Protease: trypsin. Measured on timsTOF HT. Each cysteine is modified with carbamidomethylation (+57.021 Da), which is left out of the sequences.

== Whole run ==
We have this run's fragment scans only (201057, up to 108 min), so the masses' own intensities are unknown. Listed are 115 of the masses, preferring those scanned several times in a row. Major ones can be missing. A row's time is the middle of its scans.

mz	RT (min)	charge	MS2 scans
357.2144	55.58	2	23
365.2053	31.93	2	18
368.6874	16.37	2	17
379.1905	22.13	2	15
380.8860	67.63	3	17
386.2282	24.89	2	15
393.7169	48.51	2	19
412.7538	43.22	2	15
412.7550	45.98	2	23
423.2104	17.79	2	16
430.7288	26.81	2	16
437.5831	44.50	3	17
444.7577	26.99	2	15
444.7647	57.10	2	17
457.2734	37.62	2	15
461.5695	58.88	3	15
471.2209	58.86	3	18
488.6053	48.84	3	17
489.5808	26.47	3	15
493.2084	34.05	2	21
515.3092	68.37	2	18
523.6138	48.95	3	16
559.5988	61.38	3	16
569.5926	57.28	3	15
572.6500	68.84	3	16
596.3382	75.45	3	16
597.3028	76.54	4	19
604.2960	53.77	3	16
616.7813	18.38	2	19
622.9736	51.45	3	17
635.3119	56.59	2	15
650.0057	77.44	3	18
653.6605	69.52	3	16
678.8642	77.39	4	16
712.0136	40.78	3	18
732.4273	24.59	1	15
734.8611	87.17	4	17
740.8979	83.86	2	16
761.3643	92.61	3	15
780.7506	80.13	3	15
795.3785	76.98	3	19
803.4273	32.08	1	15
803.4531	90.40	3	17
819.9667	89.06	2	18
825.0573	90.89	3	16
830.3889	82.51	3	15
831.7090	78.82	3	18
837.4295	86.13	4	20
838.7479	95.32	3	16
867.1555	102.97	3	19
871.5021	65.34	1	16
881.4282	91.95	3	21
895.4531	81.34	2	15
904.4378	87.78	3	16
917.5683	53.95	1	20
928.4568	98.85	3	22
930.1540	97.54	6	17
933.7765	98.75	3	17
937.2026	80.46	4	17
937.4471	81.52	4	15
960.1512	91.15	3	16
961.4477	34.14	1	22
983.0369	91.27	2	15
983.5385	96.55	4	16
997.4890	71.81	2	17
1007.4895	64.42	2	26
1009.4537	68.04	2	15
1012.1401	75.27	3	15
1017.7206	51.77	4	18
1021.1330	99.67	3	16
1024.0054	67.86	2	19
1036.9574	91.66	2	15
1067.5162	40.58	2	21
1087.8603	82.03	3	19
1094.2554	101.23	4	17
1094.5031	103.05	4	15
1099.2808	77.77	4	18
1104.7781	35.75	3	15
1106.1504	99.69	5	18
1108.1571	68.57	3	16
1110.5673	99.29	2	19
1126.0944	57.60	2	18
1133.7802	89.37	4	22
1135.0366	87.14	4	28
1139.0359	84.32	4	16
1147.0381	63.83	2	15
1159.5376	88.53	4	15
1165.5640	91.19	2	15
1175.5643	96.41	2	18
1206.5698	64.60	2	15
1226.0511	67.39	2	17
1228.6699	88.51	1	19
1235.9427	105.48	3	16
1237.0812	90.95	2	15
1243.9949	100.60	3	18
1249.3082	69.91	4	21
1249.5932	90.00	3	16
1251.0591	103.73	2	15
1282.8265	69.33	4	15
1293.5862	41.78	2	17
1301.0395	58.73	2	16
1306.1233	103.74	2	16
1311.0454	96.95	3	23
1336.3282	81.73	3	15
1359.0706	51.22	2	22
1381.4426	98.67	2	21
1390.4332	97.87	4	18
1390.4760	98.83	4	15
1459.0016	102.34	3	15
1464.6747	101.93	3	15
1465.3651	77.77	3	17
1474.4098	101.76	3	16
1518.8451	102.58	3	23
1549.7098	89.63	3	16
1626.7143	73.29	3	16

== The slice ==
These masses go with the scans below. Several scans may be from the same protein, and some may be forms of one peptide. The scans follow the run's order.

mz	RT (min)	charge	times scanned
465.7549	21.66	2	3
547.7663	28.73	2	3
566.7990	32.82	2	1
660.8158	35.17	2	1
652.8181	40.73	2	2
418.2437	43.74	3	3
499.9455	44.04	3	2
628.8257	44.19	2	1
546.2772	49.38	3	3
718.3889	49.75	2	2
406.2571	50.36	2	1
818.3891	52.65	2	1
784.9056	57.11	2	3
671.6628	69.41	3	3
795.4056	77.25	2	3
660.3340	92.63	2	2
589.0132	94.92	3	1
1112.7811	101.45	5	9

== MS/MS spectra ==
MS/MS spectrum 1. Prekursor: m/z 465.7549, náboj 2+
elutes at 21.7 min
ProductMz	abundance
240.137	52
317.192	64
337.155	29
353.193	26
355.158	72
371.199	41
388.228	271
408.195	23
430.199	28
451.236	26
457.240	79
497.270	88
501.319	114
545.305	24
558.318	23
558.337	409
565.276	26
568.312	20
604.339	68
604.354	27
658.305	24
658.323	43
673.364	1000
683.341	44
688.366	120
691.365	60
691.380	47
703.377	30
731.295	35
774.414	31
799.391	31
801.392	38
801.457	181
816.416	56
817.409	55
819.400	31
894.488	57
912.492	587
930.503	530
Sequence: EKDGLAAAR (0.99)
Peak assignments: 240.137 [b_2-H2O] | 317.192 [y_3] | 355.158 [b_3-H2O] | 371.199 [y_4-NH3] | 388.228 [y_4] | 430.199 [b_4] | 457.240 [prec-NH3^2] | 501.319 [y_5] | 558.337 [y_6] | 673.364 [y_7] | 801.457 [y_8] | 930.503 [prec]

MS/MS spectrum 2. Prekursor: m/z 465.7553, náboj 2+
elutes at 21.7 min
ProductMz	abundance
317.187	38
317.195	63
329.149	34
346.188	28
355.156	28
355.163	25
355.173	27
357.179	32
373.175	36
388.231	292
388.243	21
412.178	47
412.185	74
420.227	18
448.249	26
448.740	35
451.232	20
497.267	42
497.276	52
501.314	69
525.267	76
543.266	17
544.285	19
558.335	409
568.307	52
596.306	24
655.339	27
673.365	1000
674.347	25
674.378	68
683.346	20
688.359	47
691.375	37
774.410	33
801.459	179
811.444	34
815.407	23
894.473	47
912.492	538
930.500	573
The same precursor as scan 1 and at about the same time. Recurring here: that scan's y_3, y_4, y_5, y_6, y_7 and y_8.
Sequence: EKDGLAAAR (0.99)
Peak assignments: 317.195 [y_3] | 355.163 [b_3-H2O] | 357.179 [internal DGLA] | 373.175 [b_3] | 388.231 [y_4] | 412.185 [b_4-H2O] | 501.314 [y_5] | 525.267 [b_5-H2O] | 558.335 [y_6] | 596.306 [b_6-H2O] | 673.365 [y_7] | 801.459 [y_8] | 930.500 [prec]

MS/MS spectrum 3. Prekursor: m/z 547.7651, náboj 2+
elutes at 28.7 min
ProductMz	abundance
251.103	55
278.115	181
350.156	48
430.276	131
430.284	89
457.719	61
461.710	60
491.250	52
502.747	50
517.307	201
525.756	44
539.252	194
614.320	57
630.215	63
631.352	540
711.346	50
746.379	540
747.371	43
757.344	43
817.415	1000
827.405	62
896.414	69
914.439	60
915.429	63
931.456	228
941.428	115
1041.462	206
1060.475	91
Sequence: YNADNSGVVR (0.99)
Peak assignments: 278.115 [b_2] | 430.276 [y_4] | 457.719 [y_9-NH3^2] | 517.307 [y_5] | 539.252 [prec-NH3^2] | 614.320 [y_6-NH3] | 631.352 [y_6] | 746.379 [y_7] | 817.415 [y_8] | 914.439 [y_9-NH3] | 931.456 [y_9]

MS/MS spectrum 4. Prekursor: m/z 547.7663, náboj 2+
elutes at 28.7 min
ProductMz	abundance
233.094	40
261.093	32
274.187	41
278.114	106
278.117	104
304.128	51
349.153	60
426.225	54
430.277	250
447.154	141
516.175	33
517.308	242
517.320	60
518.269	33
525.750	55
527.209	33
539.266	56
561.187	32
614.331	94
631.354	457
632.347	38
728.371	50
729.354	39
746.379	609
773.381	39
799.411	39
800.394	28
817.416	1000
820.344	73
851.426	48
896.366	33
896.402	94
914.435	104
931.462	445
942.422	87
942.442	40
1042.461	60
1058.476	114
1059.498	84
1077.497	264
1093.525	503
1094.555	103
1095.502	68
The same precursor as scan 3 and at about the same time. Recurring here: scan 3's b_2, y_4, y_5, y_6, y_7, y_8 and y_9.
Sequence: YNADNSGVVR (0.99)
Peak assignments: 274.187 [y_2] | 278.114 [b_2] | 349.153 [b_3] | 430.277 [y_4] | 447.154 [b_4-NH3] | 517.308 [y_5] | 561.187 [b_5-NH3] | 614.331 [y_6-NH3] | 631.354 [y_6] | 728.371 [y_7-H2O] | 729.354 [y_7-NH3] | 746.379 [y_7] | 799.411 [y_8-H2O] | 800.394 [y_8-NH3] | 817.416 [y_8] | 914.435 [y_9-NH3] | 931.462 [y_9]

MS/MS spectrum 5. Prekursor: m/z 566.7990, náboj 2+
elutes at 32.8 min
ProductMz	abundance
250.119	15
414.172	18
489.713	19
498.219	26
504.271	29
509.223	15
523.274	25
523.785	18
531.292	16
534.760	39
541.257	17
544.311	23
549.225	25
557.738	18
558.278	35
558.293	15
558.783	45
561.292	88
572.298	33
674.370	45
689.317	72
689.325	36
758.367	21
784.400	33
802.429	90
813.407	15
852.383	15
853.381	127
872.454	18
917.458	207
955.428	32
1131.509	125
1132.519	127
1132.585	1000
Sequence: SKDQLGELDK (0.99)
Peak assignments: 504.271 [y_4] | 523.274 [y_9^2] | 544.311 [a_5] | 558.278 [prec-NH3^2] | 558.783 [prec-NH3^2 iso1] | 561.292 [y_5] | 572.298 [b_5] | 674.370 [y_6] | 758.367 [b_7] | 802.429 [y_7] | 917.458 [y_8] | 1132.585 [prec]

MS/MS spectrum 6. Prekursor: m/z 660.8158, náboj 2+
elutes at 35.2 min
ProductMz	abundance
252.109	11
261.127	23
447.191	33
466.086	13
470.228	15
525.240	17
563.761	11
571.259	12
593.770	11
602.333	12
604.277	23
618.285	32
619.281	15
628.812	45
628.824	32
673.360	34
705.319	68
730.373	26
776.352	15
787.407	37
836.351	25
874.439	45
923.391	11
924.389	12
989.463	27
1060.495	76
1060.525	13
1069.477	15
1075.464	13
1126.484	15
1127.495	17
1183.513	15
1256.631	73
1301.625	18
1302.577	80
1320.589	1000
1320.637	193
Sequence: LM[Oxidation]ADSGGADQIAR (0.99)
Peak assignments: 261.127 [b_2] | 447.191 [b_4] | 470.228 [b_5-CH4SO] | 602.333 [y_5] | 604.277 [y_12^2] | 628.812 [prec-CH4SO^2] | 673.360 [y_6] | 730.373 [y_7] | 787.407 [y_8] | 874.439 [y_9] | 989.463 [y_10] | 1060.495 [y_11] | 1075.464 [b_11]

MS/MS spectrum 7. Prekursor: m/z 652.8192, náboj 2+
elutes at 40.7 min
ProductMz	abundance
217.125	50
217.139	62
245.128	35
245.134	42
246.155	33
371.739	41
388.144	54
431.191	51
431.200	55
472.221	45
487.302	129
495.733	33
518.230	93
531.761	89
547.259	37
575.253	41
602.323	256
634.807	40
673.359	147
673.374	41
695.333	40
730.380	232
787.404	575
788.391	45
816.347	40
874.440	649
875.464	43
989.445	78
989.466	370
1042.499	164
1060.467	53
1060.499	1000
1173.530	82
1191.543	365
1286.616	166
Compared with scan 6, the neutral mass is about 15.99 Da lighter. Recurring here: that scan's y_5, y_6, y_7, y_8, y_9, y_10 and y_11. Shifted by that mass: that scan's b_2 to 245.134, b_4 to 431.200.
Sequence: LMADSGGADQIAR (0.99)
Peak assignments: 217.139 [a_2] | 245.134 [b_2] | 246.155 [y_2] | 431.200 [b_4] | 487.302 [y_4] | 518.230 [b_5] | 547.259 [a_6] | 575.253 [b_6] | 602.323 [y_5] | 673.359 [y_6] | 730.380 [y_7] | 787.404 [y_8] | 874.440 [y_9] | 989.466 [y_10] | 1042.499 [y_11-H2O] | 1060.499 [y_11] | 1173.530 [y_12-H2O] | 1191.543 [y_12]

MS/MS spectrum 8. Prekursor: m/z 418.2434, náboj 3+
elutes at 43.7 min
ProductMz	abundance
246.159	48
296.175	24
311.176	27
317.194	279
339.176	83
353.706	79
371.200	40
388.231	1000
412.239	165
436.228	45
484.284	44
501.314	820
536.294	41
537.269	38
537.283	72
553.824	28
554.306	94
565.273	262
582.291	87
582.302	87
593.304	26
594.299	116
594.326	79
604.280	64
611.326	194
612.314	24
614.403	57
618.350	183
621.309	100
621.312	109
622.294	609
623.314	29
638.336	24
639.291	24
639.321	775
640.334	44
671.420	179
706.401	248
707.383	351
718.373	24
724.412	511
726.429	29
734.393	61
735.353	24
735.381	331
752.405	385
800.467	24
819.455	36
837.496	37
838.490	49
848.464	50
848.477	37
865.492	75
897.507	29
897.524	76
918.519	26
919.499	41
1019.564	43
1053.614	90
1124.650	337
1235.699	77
Sequence: QARPEGILAAAR (0.99)
Peak assignments: 246.159 [y_2] | 317.194 [y_3] | 339.176 [b_3-NH3] | 371.200 [y_4-NH3] | 388.231 [y_4] | 412.239 [prec-H2O^3] | 436.228 [b_4-NH3] | 484.284 [y_5-NH3] | 501.314 [y_5] | 553.824 [y_11-H2O^2] | 554.306 [a_5] | 565.273 [b_5-NH3] | 582.302 [b_5] | 611.326 [a_6] | 614.403 [y_6] | 621.312 [b_6-H2O] | 622.294 [b_6-NH3] | 639.321 [b_6] | 671.420 [y_7] | 724.412 [a_7] | 734.393 [b_7-H2O] | 735.381 [b_7-NH3] | 752.405 [b_7] | 800.467 [y_8] | 837.496 [a_8] | 848.464 [b_8-NH3] | 865.492 [b_8] | 897.507 [y_9] | 918.519 [b_9-H2O] | 919.499 [b_9-NH3] | 1053.614 [y_10] | 1124.650 [y_11]

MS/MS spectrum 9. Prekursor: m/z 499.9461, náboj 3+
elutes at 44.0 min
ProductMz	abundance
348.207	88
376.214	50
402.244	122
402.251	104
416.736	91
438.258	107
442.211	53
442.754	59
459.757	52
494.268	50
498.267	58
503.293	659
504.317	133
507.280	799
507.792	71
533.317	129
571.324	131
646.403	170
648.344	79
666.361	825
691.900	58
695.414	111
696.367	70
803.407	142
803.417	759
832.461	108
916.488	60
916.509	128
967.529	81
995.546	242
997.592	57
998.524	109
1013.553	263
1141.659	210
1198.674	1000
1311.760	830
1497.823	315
Sequence: DALGKPLHYTGVAR (0.99)
Peak assignments: 348.207 [b_7^2] | 402.244 [y_4] | 416.736 [b_8^2] | 494.268 [prec-NH3^3] | 498.267 [b_9^2] | 503.293 [y_5] | 507.280 [y_9^2] | 571.324 [y_10^2] | 648.344 [y_6-H2O] | 666.361 [y_6] | 691.900 [y_13^2] | 695.414 [b_7] | 803.417 [y_7] | 832.461 [b_8] | 916.509 [y_8] | 995.546 [b_9] | 1013.553 [y_9] | 1141.659 [y_10] | 1198.674 [y_11] | 1311.760 [y_12] | 1497.823 [prec]

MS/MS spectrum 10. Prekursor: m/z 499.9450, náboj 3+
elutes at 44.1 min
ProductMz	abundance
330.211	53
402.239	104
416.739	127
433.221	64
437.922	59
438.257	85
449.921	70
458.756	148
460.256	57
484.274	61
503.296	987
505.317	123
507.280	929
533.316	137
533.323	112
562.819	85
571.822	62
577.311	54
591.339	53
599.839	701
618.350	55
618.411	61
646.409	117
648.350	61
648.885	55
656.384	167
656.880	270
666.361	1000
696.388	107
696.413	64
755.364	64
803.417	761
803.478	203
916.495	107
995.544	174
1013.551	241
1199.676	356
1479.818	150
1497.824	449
Same precursor as scan 9 and at about the same time. Recurring here: scan 9's b_8^2, b_9, y_5, y_6, y_7, y_8, y_9 and y_9^2.
Sequence: DALGKPLHYTGVAR (0.99)
Peak assignments: 416.739 [b_8^2] | 437.922 [y_12^3] | 438.257 [y_12^3 iso1] | 458.756 [y_8^2] | 503.296 [y_5] | 507.280 [y_9^2] | 562.819 [y_10-NH3^2] | 577.311 [b_11^2] | 599.839 [y_11^2] | 648.350 [y_6-H2O] | 656.384 [y_12^2] | 666.361 [y_6] | 803.417 [y_7] | 916.495 [y_8] | 995.544 [b_9] | 1013.551 [y_9] | 1497.824 [prec]

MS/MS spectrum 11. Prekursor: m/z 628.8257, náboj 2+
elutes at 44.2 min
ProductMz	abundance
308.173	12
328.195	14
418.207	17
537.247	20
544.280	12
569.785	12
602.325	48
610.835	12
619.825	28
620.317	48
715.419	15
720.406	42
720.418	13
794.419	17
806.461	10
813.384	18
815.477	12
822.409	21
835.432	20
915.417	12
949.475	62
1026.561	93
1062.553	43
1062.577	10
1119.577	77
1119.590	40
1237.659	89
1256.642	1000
Sequence: HGINDTALPYR (0.99)
Peak assignments: 308.173 [b_3] | 418.207 [y_3-NH3] | 537.247 [b_5] | 602.325 [y_5-NH3] | 619.825 [prec-H2O^2] | 620.317 [prec-NH3^2] | 720.406 [y_6] | 794.419 [a_8] | 822.409 [b_8] | 835.432 [y_7] | 949.475 [y_8] | 1062.553 [y_9] | 1119.577 [y_10] | 1256.642 [prec]

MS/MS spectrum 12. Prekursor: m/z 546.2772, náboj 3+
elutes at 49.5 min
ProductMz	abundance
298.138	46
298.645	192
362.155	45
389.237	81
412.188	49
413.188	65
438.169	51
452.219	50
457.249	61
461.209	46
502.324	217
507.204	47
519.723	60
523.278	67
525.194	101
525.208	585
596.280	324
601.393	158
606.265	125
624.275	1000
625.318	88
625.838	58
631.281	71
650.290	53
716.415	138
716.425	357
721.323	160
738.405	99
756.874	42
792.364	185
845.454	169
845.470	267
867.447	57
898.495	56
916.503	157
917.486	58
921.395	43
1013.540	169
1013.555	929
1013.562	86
Sequence: SGHQDVPAEDVIIEK (0.99)
Peak assignments: 298.138 [internal PAE] | 389.237 [y_3] | 461.209 [b_9^2] | 502.324 [y_4] | 507.204 [b_5-H2O] | 525.208 [b_5] | 596.280 [a_6] | 601.393 [y_5] | 606.265 [b_6-H2O] | 624.275 [b_6] | 625.318 [internal PAEDVI] | 716.415 [y_6] | 721.323 [b_7] | 792.364 [b_8] | 845.454 [y_7] | 898.495 [y_8-H2O] | 916.503 [y_8] | 921.395 [b_9] | 1013.555 [y_9]

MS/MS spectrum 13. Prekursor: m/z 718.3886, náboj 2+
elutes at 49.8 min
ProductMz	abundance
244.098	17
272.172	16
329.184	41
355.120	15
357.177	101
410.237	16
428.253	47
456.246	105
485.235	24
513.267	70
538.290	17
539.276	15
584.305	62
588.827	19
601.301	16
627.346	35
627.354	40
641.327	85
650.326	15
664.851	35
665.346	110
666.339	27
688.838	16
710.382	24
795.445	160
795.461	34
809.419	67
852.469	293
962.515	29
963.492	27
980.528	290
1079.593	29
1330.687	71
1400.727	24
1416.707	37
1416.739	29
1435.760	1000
Sequence: AGDLVQGPALQNPR (0.90)
Peak assignments: 272.172 [y_2] | 329.184 [a_4] | 357.177 [b_4] | 410.237 [internal PALQ] | 428.253 [a_5] | 456.246 [b_5] | 584.305 [b_6] | 627.354 [y_5] | 641.327 [b_7] | 795.445 [y_7] | 809.419 [b_9] | 852.469 [y_8] | 980.528 [y_9] | 1079.593 [y_10] | 1435.760 [prec]

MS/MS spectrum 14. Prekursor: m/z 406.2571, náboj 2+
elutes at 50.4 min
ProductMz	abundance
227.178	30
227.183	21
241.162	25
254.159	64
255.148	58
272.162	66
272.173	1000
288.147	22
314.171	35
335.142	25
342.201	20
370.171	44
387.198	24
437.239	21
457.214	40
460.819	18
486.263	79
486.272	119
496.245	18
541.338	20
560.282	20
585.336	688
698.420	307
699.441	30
Sequence: LLVVDPR (0.99)
Peak assignments: 227.178 [b_2] | 254.159 [y_2-H2O] | 255.148 [y_2-NH3] | 272.173 [y_2] | 314.171 [internal VVD] | 370.171 [y_3-NH3] | 387.198 [y_3] | 486.263 [y_4] | 585.336 [y_5] | 698.420 [y_6]

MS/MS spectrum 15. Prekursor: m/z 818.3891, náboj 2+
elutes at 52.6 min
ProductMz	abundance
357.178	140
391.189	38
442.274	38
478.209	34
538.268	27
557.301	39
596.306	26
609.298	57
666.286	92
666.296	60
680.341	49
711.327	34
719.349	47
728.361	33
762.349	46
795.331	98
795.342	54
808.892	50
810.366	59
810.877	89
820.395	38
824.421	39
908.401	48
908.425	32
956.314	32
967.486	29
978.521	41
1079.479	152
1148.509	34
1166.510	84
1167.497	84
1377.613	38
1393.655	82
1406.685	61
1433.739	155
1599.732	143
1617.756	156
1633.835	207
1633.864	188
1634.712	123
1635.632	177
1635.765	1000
Sequence: LENISGNLESTGDMR (0.99)
Peak assignments: 357.178 [b_3] | 478.209 [y_4] | 557.301 [b_5] | 596.306 [b_6-H2O] | 666.286 [y_6] | 711.327 [b_7-NH3] | 728.361 [b_7] | 795.331 [y_7] | 824.421 [b_8-NH3] | 908.425 [y_8] | 1079.479 [y_10] | 1148.509 [y_11-H2O] | 1166.510 [y_11] | 1393.655 [y_13] | 1635.765 [prec]

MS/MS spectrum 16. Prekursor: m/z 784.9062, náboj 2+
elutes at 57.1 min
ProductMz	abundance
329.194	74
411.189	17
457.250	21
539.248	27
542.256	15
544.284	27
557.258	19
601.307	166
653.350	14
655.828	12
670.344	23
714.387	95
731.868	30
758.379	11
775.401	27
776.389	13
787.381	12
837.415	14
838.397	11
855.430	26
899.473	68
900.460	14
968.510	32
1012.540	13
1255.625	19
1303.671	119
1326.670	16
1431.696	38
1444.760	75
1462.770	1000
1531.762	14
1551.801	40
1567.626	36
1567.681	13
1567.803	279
Sequence: ELADQLNALGSQPGR (0.99)
Peak assignments: 329.194 [y_3] | 411.189 [b_4-H2O] | 457.250 [y_4] | 539.248 [b_5-H2O] | 544.284 [y_5] | 557.258 [b_5] | 601.307 [y_6] | 670.344 [b_6] | 714.387 [y_7] | 776.389 [prec-NH3^2] | 837.415 [b_8-H2O] | 838.397 [b_8-NH3] | 855.430 [b_8] | 899.473 [y_9] | 968.510 [b_9] | 1012.540 [y_10] | 1255.625 [y_12] | 1326.670 [y_13]

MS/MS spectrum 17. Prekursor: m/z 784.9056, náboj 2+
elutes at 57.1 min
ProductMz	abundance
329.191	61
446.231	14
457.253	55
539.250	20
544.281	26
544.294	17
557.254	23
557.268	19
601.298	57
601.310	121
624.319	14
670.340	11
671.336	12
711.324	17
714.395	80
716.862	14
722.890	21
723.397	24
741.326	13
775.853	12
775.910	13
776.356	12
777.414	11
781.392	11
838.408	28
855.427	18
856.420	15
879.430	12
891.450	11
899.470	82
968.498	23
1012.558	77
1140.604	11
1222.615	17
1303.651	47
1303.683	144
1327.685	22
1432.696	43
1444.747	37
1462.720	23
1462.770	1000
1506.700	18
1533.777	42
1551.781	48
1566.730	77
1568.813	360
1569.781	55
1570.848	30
The same precursor as scan 16 and at about the same time. The peaks in common include that scan's b_9, y_3, y_4, y_5, y_6, y_7, y_9 and y_10.
Sequence: ELADQLNALGSQPGR (0.99)
Peak assignments: 329.191 [y_3] | 457.253 [y_4] | 539.250 [b_5-H2O] | 544.281 [y_5] | 557.254 [b_5] | 601.310 [y_6] | 670.340 [b_6] | 714.395 [y_7] | 775.910 [prec-H2O^2] | 838.408 [b_8-NH3] | 855.427 [b_8] | 899.470 [y_9] | 968.498 [b_9] | 1012.558 [y_10] | 1140.604 [y_11] | 1222.615 [b_12-H2O] | 1568.813 [prec]

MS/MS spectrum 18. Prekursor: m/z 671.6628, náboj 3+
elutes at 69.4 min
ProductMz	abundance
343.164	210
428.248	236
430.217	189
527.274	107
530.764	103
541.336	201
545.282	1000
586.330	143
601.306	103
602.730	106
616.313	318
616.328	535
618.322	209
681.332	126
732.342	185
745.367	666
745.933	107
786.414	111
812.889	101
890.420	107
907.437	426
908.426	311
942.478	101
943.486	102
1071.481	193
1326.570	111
Sequence: no reliable match

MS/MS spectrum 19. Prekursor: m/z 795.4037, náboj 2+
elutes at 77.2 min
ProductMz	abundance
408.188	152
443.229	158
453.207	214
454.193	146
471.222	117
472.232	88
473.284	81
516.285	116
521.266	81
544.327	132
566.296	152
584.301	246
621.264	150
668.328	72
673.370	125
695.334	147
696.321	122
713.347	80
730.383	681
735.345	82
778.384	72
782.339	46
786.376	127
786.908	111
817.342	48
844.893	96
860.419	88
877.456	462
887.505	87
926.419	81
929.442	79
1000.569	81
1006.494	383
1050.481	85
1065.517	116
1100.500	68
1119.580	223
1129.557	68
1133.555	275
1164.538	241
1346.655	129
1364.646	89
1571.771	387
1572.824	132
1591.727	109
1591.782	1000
Sequence: EGGNILEFGEALNAR (0.99)
Peak assignments: 453.207 [b_5-H2O] | 454.193 [b_5-NH3] | 471.222 [b_5] | 473.284 [y_4] | 544.327 [y_5] | 566.296 [b_6-H2O] | 584.301 [b_6] | 673.370 [y_6] | 695.334 [b_7-H2O] | 696.321 [b_7-NH3] | 713.347 [b_7] | 730.383 [y_7] | 860.419 [b_8] | 877.456 [y_8] | 1006.494 [y_9] | 1100.500 [b_11-NH3] | 1119.580 [y_10]

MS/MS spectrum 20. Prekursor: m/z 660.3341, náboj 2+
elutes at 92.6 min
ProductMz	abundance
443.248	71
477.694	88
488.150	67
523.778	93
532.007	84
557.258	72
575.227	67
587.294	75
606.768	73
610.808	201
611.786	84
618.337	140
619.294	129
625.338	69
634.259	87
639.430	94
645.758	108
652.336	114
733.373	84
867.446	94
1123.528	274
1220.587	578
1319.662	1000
Sequence: VPGFWDLLCGR (0.90)
Peak assignments: 587.294 [b_5] | 610.808 [y_10^2] | 618.337 [y_5] | 733.373 [y_6] | 1123.528 [y_9] | 1220.587 [y_10] | 1319.662 [prec]

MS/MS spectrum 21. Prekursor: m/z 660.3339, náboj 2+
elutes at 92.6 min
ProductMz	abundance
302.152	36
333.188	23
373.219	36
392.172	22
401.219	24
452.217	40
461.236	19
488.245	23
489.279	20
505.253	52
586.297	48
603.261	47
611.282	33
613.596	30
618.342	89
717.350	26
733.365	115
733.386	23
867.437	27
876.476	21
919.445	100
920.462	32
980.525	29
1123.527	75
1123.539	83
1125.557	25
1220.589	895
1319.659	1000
The same precursor as scan 20 and at about the same time. The peaks in common include scan 20's y_5, y_6, y_9 and y_10.
Sequence: VPGFWDLLCGR (0.99)
Peak assignments: 302.152 [internal PGF] | 392.172 [y_3] | 401.219 [b_4] | 505.253 [y_4] | 603.261 [internal PGFWD] | 618.342 [y_5] | 733.365 [y_6] | 919.445 [y_7] | 1123.539 [y_9] | 1220.589 [y_10] | 1319.659 [prec]

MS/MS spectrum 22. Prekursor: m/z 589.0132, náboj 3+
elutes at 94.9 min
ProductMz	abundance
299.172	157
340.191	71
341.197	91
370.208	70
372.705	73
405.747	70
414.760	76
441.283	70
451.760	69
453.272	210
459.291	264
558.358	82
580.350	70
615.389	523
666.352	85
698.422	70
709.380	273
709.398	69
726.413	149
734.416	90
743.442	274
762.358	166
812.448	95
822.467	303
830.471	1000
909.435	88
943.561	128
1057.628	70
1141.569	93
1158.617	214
Sequence: AINAPLELISQGVAQLK (0.99)
Peak assignments: 299.172 [b_3] | 370.208 [b_4] | 441.283 [y_4-H2O] | 453.272 [internal PLEL] | 459.291 [y_4] | 558.358 [y_5] | 580.350 [b_6] | 615.389 [y_6] | 698.422 [y_13^2] | 709.380 [b_7] | 726.413 [y_7-NH3] | 743.442 [y_7] | 812.448 [y_8-H2O] | 822.467 [b_8] | 830.471 [y_8] | 943.561 [y_9]

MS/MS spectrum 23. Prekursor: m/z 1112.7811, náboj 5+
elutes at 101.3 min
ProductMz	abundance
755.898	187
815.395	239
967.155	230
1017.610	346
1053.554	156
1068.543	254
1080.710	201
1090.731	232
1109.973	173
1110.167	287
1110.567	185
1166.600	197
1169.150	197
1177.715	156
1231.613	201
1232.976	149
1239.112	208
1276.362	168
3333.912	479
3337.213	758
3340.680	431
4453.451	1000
Sequence: no peptide assigned

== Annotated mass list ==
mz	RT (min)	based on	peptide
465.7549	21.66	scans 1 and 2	EKDGLAAAR
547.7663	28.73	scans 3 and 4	YNADNSGVVR
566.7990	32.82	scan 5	SKDQLGELDK
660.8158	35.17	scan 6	LM[Oxidation]ADSGGADQIAR
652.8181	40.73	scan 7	LMADSGGADQIAR
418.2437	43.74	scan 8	QARPEGILAAAR
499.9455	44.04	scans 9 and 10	DALGKPLHYTGVAR
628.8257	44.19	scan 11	HGINDTALPYR
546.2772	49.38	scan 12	SGHQDVPAEDVIIEK
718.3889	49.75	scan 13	AGDLVQGPALQNPR
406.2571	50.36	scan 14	LLVVDPR
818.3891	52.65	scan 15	LENISGNLESTGDMR
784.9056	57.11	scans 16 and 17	ELADQLNALGSQPGR
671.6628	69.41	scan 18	not assigned
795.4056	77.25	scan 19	EGGNILEFGEALNAR
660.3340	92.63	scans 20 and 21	VPGFWDLLCGR
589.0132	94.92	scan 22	AINAPLELISQGVAQLK
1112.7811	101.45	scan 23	not assigned